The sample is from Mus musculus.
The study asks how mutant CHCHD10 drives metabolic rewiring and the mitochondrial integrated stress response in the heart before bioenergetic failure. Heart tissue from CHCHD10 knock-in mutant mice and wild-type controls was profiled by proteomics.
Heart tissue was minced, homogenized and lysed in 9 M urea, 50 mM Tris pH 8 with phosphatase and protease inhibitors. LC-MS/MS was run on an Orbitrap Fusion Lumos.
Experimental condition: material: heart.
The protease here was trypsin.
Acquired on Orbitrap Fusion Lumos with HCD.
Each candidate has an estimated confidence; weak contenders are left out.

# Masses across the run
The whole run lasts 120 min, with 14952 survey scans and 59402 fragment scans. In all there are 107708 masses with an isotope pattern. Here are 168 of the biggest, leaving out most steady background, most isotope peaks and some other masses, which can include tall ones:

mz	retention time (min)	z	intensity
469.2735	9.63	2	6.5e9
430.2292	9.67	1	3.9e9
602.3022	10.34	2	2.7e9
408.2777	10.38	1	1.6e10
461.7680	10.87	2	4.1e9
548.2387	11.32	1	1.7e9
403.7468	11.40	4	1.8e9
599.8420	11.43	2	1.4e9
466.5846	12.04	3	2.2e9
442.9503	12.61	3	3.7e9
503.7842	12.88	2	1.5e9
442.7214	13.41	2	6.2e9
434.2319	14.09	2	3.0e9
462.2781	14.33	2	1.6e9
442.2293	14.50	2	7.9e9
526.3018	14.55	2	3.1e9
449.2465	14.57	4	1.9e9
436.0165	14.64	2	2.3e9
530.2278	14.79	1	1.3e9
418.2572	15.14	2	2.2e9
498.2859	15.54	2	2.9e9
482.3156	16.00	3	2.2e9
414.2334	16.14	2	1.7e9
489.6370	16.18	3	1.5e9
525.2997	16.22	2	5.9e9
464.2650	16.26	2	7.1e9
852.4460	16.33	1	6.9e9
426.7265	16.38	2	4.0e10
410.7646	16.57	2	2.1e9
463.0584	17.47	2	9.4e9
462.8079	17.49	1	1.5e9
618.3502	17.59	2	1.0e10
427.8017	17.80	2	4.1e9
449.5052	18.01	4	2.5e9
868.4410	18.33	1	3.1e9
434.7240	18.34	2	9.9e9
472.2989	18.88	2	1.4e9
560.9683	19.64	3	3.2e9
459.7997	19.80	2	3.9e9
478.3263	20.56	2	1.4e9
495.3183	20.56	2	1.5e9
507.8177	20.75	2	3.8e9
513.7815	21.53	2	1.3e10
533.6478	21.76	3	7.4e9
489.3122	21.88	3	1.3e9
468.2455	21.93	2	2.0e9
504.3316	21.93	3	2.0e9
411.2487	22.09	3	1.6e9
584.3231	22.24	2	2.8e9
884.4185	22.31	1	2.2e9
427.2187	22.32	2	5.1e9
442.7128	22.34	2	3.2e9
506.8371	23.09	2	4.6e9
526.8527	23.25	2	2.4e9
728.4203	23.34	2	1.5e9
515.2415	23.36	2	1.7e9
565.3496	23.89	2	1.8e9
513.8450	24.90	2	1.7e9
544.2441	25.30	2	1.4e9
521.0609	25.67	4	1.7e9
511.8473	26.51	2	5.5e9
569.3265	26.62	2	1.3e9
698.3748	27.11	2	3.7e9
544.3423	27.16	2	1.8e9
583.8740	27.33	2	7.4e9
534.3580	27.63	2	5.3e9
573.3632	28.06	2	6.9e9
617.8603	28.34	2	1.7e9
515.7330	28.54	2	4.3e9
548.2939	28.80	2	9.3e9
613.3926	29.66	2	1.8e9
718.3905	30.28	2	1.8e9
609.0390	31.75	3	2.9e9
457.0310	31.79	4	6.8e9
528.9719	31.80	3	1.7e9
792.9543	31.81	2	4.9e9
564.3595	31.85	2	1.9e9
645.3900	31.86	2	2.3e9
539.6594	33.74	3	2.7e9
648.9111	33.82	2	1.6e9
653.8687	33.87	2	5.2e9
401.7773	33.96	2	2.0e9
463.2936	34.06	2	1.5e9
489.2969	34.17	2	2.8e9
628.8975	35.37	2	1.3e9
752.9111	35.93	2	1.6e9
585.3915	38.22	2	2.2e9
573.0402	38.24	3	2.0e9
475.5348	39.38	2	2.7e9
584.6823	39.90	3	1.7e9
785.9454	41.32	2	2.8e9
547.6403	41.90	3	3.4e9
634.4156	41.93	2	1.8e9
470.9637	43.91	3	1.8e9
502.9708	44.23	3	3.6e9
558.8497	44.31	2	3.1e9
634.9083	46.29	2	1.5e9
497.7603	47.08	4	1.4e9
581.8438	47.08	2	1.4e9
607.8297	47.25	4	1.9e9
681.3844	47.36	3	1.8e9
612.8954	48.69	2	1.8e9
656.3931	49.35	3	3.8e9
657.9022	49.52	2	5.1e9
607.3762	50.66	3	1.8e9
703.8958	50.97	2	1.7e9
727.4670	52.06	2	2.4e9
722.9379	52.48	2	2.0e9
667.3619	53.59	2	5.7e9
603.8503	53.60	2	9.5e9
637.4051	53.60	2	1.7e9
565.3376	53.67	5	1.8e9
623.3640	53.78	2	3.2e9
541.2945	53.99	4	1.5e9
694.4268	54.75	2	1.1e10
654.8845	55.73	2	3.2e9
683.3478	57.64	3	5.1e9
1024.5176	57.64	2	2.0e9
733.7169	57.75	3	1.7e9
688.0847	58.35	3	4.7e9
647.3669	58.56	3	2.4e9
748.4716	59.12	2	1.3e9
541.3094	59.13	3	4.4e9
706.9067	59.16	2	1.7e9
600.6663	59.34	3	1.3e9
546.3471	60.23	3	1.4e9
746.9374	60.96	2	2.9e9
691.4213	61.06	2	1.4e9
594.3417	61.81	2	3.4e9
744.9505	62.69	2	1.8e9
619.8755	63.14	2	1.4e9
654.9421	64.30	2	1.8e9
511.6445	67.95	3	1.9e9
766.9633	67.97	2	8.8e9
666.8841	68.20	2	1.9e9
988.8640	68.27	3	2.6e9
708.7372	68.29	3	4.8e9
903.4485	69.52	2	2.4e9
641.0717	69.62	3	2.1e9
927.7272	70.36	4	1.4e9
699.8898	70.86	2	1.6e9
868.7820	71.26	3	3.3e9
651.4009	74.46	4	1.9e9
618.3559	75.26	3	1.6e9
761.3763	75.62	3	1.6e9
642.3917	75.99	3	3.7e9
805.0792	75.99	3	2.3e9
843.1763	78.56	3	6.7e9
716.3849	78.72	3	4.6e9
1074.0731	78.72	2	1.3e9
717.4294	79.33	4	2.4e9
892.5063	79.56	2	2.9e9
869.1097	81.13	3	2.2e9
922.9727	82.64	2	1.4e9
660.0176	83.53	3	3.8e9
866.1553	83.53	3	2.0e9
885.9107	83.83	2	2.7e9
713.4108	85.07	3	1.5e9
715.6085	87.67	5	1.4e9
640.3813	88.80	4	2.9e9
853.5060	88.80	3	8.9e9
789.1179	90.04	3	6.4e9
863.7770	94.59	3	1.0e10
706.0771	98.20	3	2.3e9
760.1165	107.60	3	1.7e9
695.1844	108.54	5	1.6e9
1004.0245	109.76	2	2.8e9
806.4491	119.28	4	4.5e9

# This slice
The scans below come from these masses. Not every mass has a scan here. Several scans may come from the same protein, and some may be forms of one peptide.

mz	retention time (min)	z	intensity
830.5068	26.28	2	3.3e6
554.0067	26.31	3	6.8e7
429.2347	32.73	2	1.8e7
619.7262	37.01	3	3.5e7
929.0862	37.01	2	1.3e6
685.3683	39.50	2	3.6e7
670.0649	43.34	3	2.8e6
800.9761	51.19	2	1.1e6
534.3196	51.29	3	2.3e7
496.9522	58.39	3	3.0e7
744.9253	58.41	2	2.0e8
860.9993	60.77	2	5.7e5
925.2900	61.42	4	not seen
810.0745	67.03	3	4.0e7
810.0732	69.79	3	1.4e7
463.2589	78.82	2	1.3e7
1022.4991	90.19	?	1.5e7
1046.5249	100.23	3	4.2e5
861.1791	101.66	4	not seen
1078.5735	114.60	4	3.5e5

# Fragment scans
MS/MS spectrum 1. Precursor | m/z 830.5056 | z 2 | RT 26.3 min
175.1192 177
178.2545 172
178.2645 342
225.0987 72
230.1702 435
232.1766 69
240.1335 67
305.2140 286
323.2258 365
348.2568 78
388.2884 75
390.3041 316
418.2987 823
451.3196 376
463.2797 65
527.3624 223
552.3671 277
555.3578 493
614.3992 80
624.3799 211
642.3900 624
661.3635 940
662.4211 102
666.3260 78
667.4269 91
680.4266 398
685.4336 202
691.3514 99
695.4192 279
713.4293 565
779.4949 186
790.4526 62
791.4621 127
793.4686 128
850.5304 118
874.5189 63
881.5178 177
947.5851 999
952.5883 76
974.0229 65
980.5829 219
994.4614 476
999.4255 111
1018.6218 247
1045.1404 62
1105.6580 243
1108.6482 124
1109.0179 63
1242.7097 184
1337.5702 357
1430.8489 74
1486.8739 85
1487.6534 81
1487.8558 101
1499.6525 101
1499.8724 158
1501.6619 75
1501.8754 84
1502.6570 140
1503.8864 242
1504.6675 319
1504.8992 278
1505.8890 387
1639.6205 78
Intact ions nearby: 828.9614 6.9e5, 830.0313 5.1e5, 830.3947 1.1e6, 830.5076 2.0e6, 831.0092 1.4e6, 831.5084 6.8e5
Fragment annotation:
451.3196: y1 +K[+304.2071]
552.3671: y2 +T
680.4266: y3 +Q
779.4949: y4 +V
850.5304: y5 +A
947.5851: y6 +P
1018.6218: y7 +A
1105.6580: y8 +S
1242.7097: y9 +H
418.2987: b1 +[+304.2071]-L
555.3578: b2 +H
642.3900: b3 +S
713.4293: b4 +A
881.5178: b6 +PA
980.5829: b7 +V
1108.6482: b8 +Q
662.4211: y3-H2O
624.3799: b3-H2O
695.4192: b4-H2O
390.3041: a1
527.3624: a2
614.3992: a3
685.4336: a4
952.5883: a7
225.0987: int(HS)
240.1335: int(APA)
305.2140: intact tag
Candidates: {"[+304.2071]-LHSAPAVQTK[+304.2071]": "near certain"}
From: Trifunctional enzyme subunit beta, mitochondrial (Hadhb, Q99JY0)

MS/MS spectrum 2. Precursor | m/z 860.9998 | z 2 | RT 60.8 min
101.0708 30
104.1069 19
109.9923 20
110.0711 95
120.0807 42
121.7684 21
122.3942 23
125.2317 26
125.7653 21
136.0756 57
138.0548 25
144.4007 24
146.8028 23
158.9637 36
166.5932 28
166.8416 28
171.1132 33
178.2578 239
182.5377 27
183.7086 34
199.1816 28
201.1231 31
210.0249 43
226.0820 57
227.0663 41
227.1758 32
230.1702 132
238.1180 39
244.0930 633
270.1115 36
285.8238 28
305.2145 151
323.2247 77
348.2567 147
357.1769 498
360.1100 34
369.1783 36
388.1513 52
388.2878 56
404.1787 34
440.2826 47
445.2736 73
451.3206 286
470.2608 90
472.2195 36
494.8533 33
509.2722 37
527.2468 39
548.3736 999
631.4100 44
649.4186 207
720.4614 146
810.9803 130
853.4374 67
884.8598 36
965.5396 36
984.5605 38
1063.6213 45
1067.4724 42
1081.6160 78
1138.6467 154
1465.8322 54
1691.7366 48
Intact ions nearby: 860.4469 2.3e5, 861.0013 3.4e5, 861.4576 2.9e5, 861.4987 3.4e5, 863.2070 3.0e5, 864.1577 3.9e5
Fragment annotation:
451.3206: y1 +K[+304.2071]
548.3736: y2 +P
649.4186: y3 +T
720.4614: y4 +A
984.5605: y6 +TY
1081.6160: y7 +P
1138.6467: y8 +G
244.0930: b2 +DQ
357.1769: b3 +L
470.2608: b4 +L
631.4100: y3-H2O
1063.6213: y7-H2O
226.0820: b2-H2O
227.0663: b2-NH3
171.1132: int(LG)
199.1816: int(LL-CO)
227.1758: int(LL)
101.0708: immonium Q
136.0756: immonium Y
305.2145: intact tag
Candidates: {"DQLLLGPTYATPK[+304.2071]": "near certain"}
From: Trifunctional enzyme subunit beta, mitochondrial (Hadhb, Q99JY0)

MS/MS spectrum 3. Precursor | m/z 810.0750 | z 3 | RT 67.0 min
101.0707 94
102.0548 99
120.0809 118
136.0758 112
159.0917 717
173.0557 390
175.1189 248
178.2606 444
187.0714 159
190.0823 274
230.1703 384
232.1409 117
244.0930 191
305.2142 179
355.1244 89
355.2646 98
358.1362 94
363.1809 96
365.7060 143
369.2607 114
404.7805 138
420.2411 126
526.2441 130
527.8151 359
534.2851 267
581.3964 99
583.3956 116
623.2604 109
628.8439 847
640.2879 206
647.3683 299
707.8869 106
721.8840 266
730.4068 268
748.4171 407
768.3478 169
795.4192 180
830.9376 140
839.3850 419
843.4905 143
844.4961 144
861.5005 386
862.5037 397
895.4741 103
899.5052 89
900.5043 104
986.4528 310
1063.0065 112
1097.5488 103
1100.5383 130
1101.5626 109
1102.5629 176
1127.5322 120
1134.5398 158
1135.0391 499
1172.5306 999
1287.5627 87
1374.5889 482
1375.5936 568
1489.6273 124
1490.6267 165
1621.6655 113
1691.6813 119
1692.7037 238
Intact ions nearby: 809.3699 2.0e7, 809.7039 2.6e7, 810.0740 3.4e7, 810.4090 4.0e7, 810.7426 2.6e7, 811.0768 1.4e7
Fragment annotation:
175.1189: y1 +R
232.1409: y2 +G
363.1809: y3 +M
526.2441: y4 +Y
640.2879: y5 +N
768.3478: y6 +Q
839.3850: y7 +A
986.4528: y8 +F
1172.5306: y9 +W
1287.5627: y10 +D
1374.5889: y11 +S
1489.6273: y12 +D
1691.6813: y14 +AM
369.2607: b1 2+ +[+304.2071]-K[+304.2071]
404.7805: b2 2+ +A
527.8151: b4 2+ +MD
628.8439: b6 2+ +SD
721.8840: b7 2+ +W
795.4192: b8 2+ +F
830.9376: b9 2+ +A
623.2604: y5-NH3
101.0707: immonium Q
120.0809: immonium F
136.0758: immonium Y
159.0917: immonium W
305.2142: intact tag
1375.5936: y11 isotope
1490.6267: y12 isotope
Candidates: {"[+304.2071]-K[+304.2071]AMDSDWFAQNYMGR": "near certain"}
From: Trifunctional enzyme subunit beta, mitochondrial (Hadhb, Q99JY0)

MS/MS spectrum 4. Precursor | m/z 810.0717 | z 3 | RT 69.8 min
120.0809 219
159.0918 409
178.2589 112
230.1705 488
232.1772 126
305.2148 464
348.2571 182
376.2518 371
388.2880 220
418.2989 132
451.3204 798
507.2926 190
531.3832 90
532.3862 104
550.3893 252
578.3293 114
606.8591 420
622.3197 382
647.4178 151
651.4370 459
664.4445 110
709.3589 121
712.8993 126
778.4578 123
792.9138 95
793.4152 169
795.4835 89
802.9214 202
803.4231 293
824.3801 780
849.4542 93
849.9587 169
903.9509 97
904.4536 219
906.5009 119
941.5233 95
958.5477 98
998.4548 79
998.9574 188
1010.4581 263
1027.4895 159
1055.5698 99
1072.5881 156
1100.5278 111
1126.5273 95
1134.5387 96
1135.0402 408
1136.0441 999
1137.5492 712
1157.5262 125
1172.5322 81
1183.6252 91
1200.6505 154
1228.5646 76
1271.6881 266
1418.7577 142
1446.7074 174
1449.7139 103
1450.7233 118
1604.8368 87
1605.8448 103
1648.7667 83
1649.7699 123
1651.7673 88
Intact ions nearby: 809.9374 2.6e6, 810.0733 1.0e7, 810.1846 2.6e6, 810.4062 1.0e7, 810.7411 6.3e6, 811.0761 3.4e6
Fragment annotation:
451.3204: y1 +K[+304.2071]
664.4445: y3 +GR
795.4835: y4 +M
958.5477: y5 +Y
1072.5881: y6 +N
1200.6505: y7 +Q
1271.6881: y8 +A
1418.7577: y9 +F
1604.8368: y10 +W
802.9214: y10 2+
903.9509: y12 2+ +SD
376.2518: b1 +[+304.2071]-A
507.2926: b2 +M
622.3197: b3 +D
709.3589: b4 +S
824.3801: b5 +D
1010.4581: b6 +W
1157.5262: b7 +F
1228.5646: b8 +A
647.4178: y3-NH3
778.4578: y4-NH3
941.5233: y5-NH3
1055.5698: y6-NH3
1183.6252: y7-NH3
348.2571: a1
120.0809: immonium F
159.0918: immonium W
305.2148: intact tag
803.4231: y10 2+ isotope
1605.8448: y10 isotope
Candidates: {"[+304.2071]-AMDSDWFAQNYMGRK[+304.2071]": "near certain"}
From: Trifunctional enzyme subunit beta, mitochondrial (Hadhb, Q99JY0)

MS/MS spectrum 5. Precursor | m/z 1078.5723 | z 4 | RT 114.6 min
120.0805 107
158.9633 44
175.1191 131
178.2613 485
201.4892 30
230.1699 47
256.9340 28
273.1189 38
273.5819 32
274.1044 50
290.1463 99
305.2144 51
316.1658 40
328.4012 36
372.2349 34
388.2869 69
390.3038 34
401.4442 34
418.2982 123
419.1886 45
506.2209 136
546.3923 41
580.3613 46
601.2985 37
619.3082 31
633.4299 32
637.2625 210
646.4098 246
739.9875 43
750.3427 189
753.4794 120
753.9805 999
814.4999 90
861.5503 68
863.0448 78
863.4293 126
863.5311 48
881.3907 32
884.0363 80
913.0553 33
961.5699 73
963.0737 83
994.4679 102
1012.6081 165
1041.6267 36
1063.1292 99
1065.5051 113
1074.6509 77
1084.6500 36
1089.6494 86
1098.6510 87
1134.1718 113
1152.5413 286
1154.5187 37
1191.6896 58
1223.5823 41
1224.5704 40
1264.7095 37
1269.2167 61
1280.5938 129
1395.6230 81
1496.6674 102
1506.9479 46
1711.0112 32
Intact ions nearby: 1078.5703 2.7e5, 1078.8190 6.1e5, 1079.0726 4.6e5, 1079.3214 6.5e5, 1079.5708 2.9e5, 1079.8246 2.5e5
Fragment annotation:
175.1191: y1 +R
290.1463: y2 +D
419.1886: y3 +E
506.2209: y4 +S
637.2625: y5 +M
750.3427: y6 +I
863.4293: y7 +L
994.4679: y8 +M
1065.5051: y9 +A
1152.5413: y10 +S
1223.5823: y11 +A
1280.5938: y12 +G
1395.6230: y13 +D
1496.6674: y14 +T
418.2982: b1 +[+304.2071]-L
646.4098: b2 +K[+100.0160]
372.2349: b3 2+ +P
814.4999: b4 +A
961.5699: b5 +F
1074.6509: b6 +I
1506.9479: b7 +K[+304.2071]
753.9805: b7 2+
884.0363: b9 2+ +PY
963.0737: b11 2+ +GT
1012.6081: b12 2+ +V
1063.1292: b13 2+ +T
1098.6510: b14 2+ +A
1134.1718: b15 2+ +A
273.1189: y2-NH3
1089.6494: b14-H2O 2+
1269.2167: b18-H2O 2+
390.3038: a1
274.1044: int(TDG)
316.1658: int(PAF)
546.3923: int(IK[+304.2071])
619.3082: int(PYGTVT)
861.5503: int(PAFIK[+304.2071])
120.0805: immonium F
305.2144: intact tag
Candidates: {"[+304.2071]-LK[+100.0160]PAFIK[+304.2071]PYGTVTAANSSFLTDGASAMLIMSEDR": "very likely"}
From: Trifunctional enzyme subunit beta, mitochondrial (Hadhb, Q99JY0)

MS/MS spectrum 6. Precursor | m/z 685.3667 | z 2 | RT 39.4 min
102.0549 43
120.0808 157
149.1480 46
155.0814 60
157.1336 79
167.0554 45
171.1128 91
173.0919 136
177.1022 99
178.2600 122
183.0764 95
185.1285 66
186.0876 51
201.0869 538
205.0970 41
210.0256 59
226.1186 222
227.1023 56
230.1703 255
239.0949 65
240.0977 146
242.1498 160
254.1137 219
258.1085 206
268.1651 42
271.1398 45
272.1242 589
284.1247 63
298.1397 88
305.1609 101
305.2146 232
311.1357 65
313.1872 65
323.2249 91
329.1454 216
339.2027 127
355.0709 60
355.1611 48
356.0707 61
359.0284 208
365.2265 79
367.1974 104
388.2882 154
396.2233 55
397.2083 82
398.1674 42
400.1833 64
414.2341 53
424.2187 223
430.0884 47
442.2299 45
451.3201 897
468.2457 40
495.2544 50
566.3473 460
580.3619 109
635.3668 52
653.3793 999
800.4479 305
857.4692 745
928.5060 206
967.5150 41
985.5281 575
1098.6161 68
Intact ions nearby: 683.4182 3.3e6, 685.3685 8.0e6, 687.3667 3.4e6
Fragment annotation:
451.3201: y1 +K[+304.2071]
566.3473: y2 +D
653.3793: y3 +S
800.4479: y4 +F
857.4692: y5 +G
928.5060: y6 +A
985.5281: y7 +G
1098.6161: y8 +L
201.0869: b2 +EA
272.1242: b3 +A
442.2299: b5 +LG
635.3668: y3-H2O
967.5150: y7-H2O
183.0764: b2-H2O
254.1137: b3-H2O
367.1974: b4-H2O
424.2187: b5-H2O
495.2544: b6-H2O
102.0549: a1
173.0919: a2
414.2341: a5
157.1336: int(AL-CO)
171.1128: int(LG)
177.1022: int(GF-CO)
185.1285: int(AL)
186.0876: int(GAG)
205.0970: int(GF)
242.1498: int(ALG)
313.1872: int(AALG)
120.0808: immonium F
305.2146: intact tag
Candidates: {"EAALGAGFSDK[+304.2071]": "near certain"}
From: Trifunctional enzyme subunit beta, mitochondrial (Hadhb, Q99JY0)

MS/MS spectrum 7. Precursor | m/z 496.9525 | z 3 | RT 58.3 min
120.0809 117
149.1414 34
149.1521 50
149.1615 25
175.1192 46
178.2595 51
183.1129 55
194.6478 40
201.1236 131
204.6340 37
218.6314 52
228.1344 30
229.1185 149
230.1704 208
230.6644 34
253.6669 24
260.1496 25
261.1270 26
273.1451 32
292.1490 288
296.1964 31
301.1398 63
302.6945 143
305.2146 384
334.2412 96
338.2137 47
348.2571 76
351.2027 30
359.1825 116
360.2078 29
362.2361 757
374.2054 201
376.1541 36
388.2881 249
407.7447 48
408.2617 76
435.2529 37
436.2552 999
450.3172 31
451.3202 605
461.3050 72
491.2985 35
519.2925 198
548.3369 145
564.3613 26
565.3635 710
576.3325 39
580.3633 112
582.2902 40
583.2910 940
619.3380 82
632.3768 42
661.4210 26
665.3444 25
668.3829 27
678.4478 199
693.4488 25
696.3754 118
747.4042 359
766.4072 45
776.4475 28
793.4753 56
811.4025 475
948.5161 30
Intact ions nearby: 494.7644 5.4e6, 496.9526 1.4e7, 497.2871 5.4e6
Fragment annotation:
451.3202: y1 +K[+304.2071]
565.3635: y2 +N
678.4478: y3 +L
793.4753: y4 +D
436.2552: b1 +[+304.2071]-M
583.2910: b2 +M[+15.9949]
696.3754: b3 +L
811.4025: b4 +D
548.3369: y2-NH3
661.4210: y3-NH3
776.4475: y4-NH3
519.2925: b2-CH4SO
632.3768: b3-CH4SO
747.4042: b4-CH4SO
408.2617: a1
668.3829: a3
201.1236: int(LD-CO)
228.1344: int(LN)
229.1185: int(LD)
261.1270: int(M[+15.9949]L)
376.1541: int(M[+15.9949]LD)
305.2146: intact tag
Candidates: {"[+304.2071]-MM[+15.9949]LDLNK[+304.2071]": "near certain"}
From: Trifunctional enzyme subunit beta, mitochondrial (Hadhb, Q99JY0)

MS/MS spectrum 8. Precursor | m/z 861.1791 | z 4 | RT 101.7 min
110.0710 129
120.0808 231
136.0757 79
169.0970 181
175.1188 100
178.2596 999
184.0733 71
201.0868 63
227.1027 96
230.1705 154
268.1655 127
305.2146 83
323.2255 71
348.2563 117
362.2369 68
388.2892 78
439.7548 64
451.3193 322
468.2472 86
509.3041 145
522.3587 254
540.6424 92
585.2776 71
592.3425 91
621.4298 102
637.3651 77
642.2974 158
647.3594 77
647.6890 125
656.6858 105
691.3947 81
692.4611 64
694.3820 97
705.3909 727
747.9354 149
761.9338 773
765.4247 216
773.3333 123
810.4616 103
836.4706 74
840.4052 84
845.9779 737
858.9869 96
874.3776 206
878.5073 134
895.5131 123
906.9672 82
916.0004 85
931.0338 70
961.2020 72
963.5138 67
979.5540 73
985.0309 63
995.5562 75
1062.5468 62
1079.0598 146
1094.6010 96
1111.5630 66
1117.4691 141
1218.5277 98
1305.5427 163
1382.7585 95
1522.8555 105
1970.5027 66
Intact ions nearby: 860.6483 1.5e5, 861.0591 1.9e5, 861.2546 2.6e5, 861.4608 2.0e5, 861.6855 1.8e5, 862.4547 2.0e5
Fragment annotation:
175.1188: y1 +R
585.2776: y5
642.2974: y6 +G
773.3333: y7 +M
874.3776: y8 +T
1117.4691: y10 +NE
1218.5277: y11 +T
1305.5427: y12 +S
592.3425: b7 2+
705.3909: b9 2+ +PE
1522.8555: b10 +L
761.9338: b10 2+
810.4616: b11 2+ +P
845.9779: b12 2+ +A
895.5131: b13 2+ +V
931.0338: b14 2+ +A
995.5562: b15 2+ +E
169.0970: int(PA)
201.0868: int(AE)
227.1027: int(PE)
268.1655: int(PAV)
468.2472: int(PAVAE)
110.0710: immonium H
120.0808: immonium F
305.2146: intact tag
Candidates: {"[+304.2071]-FRLN[+0.9840]FLSPELPAVAEFSTNETMGHSADR": "very likely"}
From: Trifunctional enzyme subunit beta, mitochondrial (Hadhb, Q99JY0)

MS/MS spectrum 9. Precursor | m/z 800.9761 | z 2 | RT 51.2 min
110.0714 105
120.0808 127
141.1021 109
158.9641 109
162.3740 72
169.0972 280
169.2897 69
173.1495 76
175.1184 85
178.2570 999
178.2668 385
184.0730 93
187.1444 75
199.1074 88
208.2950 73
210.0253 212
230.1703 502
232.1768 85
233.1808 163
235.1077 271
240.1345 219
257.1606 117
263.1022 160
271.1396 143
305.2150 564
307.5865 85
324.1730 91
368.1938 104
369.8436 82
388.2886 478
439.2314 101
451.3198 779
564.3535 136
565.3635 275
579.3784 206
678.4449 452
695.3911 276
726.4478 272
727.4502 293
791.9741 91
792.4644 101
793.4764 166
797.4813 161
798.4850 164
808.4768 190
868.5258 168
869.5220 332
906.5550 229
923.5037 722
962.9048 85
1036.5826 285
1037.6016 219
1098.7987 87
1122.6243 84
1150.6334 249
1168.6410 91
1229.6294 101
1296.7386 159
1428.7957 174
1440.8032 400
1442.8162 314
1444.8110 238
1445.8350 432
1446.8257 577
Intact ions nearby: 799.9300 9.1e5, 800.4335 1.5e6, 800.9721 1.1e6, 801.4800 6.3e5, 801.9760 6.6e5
Compared with scan 7, the neutral mass is about 112.10 Da heavier. The peaks in common include scan 7's y1, y2, y3 and y4. Shifted by that mass: scan 7's b2 to 695.3911 (b3 here), b3 to 808.4768 (b4 here), b4 to 923.5037 (b5 here).
Fragment annotation:
451.3198: y1 +K[+304.2071]
565.3635: y2 +N
678.4449: y3 +L
793.4764: y4 +D
906.5550: y5 +L
1037.6016: y6 +M
1168.6410: y7 +M
564.3535: b2 +K[+304.2071]M
695.3911: b3 +M
808.4768: b4 +L
923.5037: b5 +D
1036.5826: b6 +L
1150.6334: b7 +N
791.9741: prec-H2O 2+
792.4644: prec-NH3 2+
305.2150: intact tag
Candidates: {"K[+304.2071]MMLDLNK[+304.2071]": "very likely"}
From: Trifunctional enzyme subunit beta, mitochondrial (Hadhb, Q99JY0)

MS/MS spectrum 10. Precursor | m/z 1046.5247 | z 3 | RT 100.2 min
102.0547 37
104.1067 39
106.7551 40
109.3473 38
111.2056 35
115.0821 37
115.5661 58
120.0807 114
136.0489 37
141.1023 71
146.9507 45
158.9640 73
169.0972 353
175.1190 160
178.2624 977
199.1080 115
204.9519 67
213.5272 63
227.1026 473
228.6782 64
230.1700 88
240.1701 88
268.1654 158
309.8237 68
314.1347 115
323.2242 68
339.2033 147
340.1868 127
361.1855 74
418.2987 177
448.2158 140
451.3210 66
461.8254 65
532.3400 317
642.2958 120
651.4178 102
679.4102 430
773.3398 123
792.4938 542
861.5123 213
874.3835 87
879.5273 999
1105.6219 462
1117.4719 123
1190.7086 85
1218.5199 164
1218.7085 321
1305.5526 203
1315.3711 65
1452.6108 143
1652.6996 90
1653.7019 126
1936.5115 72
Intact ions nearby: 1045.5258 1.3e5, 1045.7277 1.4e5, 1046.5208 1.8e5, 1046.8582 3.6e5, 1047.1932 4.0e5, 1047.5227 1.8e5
Against scan 8, the neutral mass is about 304.14 Da lighter. The peaks in common include that scan's y1, y6, y7, y8, y10, y11 and y12. Moved by the same mass: that scan's b10 to 1218.7085 (b8 here).
Fragment annotation:
175.1190: y1 +R
361.1855: y3 +AD
448.2158: y4 +S
642.2958: y6 +GH
773.3398: y7 +M
874.3835: y8 +T
1117.4719: y10 +NE
1218.5199: y11 +T
1305.5526: y12 +S
1452.6108: y13 +F
1652.6996: y15 +AE
418.2987: b1 +[+304.2071]-L
532.3400: b2 +N
679.4102: b3 +F
792.4938: b4 +L
879.5273: b5 +S
1105.6219: b7 +PE
1218.7085: b8 +L
861.5123: b5-H2O
651.4178: a3
1190.7086: a8
141.1023: int(PA-CO)
169.0972: int(PA)
199.1080: int(PE-CO)
227.1026: int(PE)
268.1654: int(PAV)
314.1347: int(SPE)
339.2033: int(PAVA)
340.1868: int(PEL)
102.0547: immonium E
120.0807: immonium F
1653.7019: y15 isotope
Candidates: {"[+304.2071]-LNFLSPELPAVAEFSTNETMGHSADR": "near certain"}
From: Trifunctional enzyme subunit beta, mitochondrial (Hadhb, Q99JY0)

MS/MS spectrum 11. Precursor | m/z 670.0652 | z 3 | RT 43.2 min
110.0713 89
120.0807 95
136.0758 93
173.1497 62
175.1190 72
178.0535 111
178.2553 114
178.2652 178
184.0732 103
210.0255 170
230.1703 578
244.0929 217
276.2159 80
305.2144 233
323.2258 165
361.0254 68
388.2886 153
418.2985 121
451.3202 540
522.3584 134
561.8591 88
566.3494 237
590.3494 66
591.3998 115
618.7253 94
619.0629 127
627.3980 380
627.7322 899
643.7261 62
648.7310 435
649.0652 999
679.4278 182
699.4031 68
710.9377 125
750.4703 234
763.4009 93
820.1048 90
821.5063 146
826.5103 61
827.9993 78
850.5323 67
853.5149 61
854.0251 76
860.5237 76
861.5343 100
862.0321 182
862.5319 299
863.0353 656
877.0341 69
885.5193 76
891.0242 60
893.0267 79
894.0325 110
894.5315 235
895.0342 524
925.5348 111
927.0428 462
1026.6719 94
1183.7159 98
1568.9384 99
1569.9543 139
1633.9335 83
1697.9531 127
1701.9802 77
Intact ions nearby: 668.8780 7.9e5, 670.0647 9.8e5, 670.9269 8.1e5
Fragment annotation:
451.3202: y1 +K[+304.2071]
522.3584: y2 +A
591.3998: y5 2+ +LNK[+304.2071]
763.4009: b4-CH4SO
648.7310: prec-CH4SO 3+
305.2144: intact tag
649.0652: prec-CH4SO 3+ isotope
Candidates: {"[+304.2071]-M[+15.9949]M[+15.9949]LDLNK[+304.2071]AK[+304.2071]": "very likely"}
From: Trifunctional enzyme subunit beta, mitochondrial (Hadhb, Q99JY0)

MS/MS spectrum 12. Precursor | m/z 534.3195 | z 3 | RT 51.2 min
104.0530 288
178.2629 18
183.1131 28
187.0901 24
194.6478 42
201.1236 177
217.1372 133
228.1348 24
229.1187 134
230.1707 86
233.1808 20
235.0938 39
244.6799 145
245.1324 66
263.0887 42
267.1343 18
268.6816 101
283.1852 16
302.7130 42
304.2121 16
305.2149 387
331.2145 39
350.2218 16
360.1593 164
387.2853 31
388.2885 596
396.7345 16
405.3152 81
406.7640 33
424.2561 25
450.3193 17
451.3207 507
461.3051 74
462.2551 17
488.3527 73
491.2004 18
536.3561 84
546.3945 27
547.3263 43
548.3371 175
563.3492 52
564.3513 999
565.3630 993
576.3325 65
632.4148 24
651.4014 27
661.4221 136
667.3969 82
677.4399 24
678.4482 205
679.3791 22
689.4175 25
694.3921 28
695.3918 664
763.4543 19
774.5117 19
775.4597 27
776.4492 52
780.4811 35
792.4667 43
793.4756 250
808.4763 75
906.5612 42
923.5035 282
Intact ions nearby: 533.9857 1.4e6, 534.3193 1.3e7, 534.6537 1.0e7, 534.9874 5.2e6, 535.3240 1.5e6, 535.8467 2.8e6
Fragment annotation:
451.3207: y1 +K[+304.2071]
565.3630: y2 +N
283.1852: y2 2+
678.4482: y3 +L
793.4756: y4 +D
906.5612: y5 +L
564.3513: b2 +[+304.2071]-KM
695.3918: b3 +M
808.4763: b4 +L
923.5035: b5 +D
462.2551: b5 2+
548.3371: y2-NH3
661.4221: y3-NH3
331.2145: y3-NH3 2+
775.4597: y4-H2O
776.4492: y4-NH3
547.3263: b2-NH3
405.3152: a1
536.3561: a2
667.3969: a3
780.4811: a4
201.1236: int(LD-CO)
217.1372: int(ML-CO)
228.1348: int(LN)
229.1187: int(LD)
235.0938: int(MM-CO)
245.1324: int(ML)
263.0887: int(MM)
360.1593: int(MLD)
491.2004: int(MMLD)
104.0530: immonium M
305.2149: intact tag
Candidates: {"[+304.2071]-KMMLDLNK[+304.2071]": "toss-up", "K[+304.2071]MMLDLNK[+304.2071]": "toss-up"}
Positional isomers that this scan does not fully resolve.
From: Trifunctional enzyme subunit beta, mitochondrial (Hadhb, Q99JY0)

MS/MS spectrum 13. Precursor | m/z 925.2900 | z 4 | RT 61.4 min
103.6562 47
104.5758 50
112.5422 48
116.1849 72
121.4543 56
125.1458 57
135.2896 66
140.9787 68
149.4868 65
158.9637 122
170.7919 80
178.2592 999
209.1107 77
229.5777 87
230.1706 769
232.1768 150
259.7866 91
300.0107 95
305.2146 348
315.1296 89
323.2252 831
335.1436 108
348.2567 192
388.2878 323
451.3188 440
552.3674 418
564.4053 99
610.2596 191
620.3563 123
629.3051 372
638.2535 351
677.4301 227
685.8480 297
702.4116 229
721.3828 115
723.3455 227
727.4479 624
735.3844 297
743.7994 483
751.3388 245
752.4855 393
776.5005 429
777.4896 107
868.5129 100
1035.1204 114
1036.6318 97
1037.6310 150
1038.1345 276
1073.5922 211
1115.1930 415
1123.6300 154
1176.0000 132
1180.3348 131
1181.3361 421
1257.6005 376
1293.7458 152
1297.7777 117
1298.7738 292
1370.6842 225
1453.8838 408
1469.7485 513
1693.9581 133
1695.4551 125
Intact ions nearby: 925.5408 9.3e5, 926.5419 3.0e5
Fragment annotation:
451.3188: y1 +K[+304.2071]
552.3674: y2 +T
752.4855: y4 +TV
1453.8838: y8
727.4479: y8 2+
1115.1930: y12 2+
743.7994: y12 3+
1257.6005: b9
629.3051: b9 2+
1370.6842: b10 +I
685.8480: b10 2+
1469.7485: b11 +V
735.3844: b11 2+
1073.5922: b14 2+ +PFK[+304.2071]
348.2567: a1
677.4301: int(PFK[+304.2071])
702.4116: int(PGK[+304.2071]D)
776.5005: int(VPFK[+304.2071])
305.2146: intact tag
Candidates: {"[+304.2071]-AQDEGHLSDIVPFK[+304.2071]VPGK[+304.2071]DTVTK[+304.2071]": "very likely"}
From: Trifunctional enzyme subunit beta, mitochondrial (Hadhb, Q99JY0)

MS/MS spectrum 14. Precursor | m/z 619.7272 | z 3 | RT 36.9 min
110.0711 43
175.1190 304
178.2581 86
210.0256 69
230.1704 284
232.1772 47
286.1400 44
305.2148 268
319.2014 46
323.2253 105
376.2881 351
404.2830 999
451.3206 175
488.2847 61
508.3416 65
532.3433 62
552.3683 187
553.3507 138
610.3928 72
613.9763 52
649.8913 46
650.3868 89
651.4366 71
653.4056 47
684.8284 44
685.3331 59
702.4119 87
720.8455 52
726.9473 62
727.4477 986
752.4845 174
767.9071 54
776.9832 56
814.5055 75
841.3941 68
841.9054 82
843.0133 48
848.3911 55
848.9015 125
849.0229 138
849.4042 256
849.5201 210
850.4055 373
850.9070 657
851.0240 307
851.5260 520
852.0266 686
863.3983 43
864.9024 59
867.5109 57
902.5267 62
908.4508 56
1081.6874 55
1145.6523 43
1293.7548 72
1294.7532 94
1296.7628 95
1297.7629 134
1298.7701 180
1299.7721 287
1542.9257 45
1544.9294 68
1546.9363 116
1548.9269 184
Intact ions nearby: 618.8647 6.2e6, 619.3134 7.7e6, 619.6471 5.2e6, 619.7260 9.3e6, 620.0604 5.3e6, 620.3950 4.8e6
Against scan 13, this peptide measures about 1840.97 Da lighter. The peaks in common include that scan's y1, y2, y4 and y8 2+.
Fragment annotation:
451.3206: y1 +K[+304.2071]
552.3683: y2 +T
651.4366: y3 +V
752.4845: y4 +T
867.5109: y5 +D
727.4477: y8 2+ +PGK[+304.2071]
404.2830: b1 +[+304.2071]-V
553.3507: b5 2+
653.4056: b7 2+ +TV
376.2881: a1
702.4119: int(PGK[+304.2071]D)
902.5267: int(PGK[+304.2071]DTV)
305.2148: intact tag
Candidates: {"[+304.2071]-VPGK[+304.2071]DTVTK[+304.2071]": "near certain"}
From: Trifunctional enzyme subunit beta, mitochondrial (Hadhb, Q99JY0)

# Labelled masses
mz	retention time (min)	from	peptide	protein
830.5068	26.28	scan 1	[+304.2071]-LHSAPAVQTK[+304.2071]	Hadhb
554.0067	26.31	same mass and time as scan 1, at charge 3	[+304.2071]-LHSAPAVQTK[+304.2071]	Hadhb
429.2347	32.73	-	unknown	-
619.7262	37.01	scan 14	[+304.2071]-VPGK[+304.2071]DTVTK[+304.2071]	Hadhb
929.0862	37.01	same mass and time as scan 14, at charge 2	[+304.2071]-VPGK[+304.2071]DTVTK[+304.2071]	Hadhb
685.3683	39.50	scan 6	EAALGAGFSDK[+304.2071]	Hadhb
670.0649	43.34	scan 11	[+304.2071]-M[+15.9949]M[+15.9949]LDLNK[+304.2071]AK[+304.2071]	Hadhb
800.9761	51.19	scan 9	K[+304.2071]MMLDLNK[+304.2071]	Hadhb
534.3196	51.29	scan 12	[+304.2071]-KMMLDLNK[+304.2071] (site uncertain)	Hadhb
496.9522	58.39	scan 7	[+304.2071]-MM[+15.9949]LDLNK[+304.2071]	Hadhb
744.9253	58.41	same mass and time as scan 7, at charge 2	[+304.2071]-MM[+15.9949]LDLNK[+304.2071]	Hadhb
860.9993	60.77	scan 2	DQLLLGPTYATPK[+304.2071]	Hadhb
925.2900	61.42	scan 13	[+304.2071]-AQDEGHLSDIVPFK[+304.2071]VPGK[+304.2071]DTVTK[+304.2071]	Hadhb
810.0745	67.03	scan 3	[+304.2071]-K[+304.2071]AMDSDWFAQNYMGR	Hadhb
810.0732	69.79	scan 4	[+304.2071]-AMDSDWFAQNYMGRK[+304.2071]	Hadhb
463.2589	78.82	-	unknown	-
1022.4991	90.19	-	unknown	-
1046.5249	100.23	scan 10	[+304.2071]-LNFLSPELPAVAEFSTNETMGHSADR	Hadhb
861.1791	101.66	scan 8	[+304.2071]-FRLN[+0.9840]FLSPELPAVAEFSTNETMGHSADR	Hadhb
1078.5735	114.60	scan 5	[+304.2071]-LK[+100.0160]PAFIK[+304.2071]PYGTVTAANSSFLTDGASAMLIMSEDR	Hadhb

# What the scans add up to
- Scans 1, 2, 3, 4, 5, 6, 7, 8, 9, 10, 11, 12, 13 and 14: 13 peptides of Trifunctional enzyme subunit beta, mitochondrial (Hadhb, Q99JY0). These scans cover residues 33-42, 119-129, 182-191, 203-230, 256-278, 293-326, 350-362 and 392-407 of its 475 residues.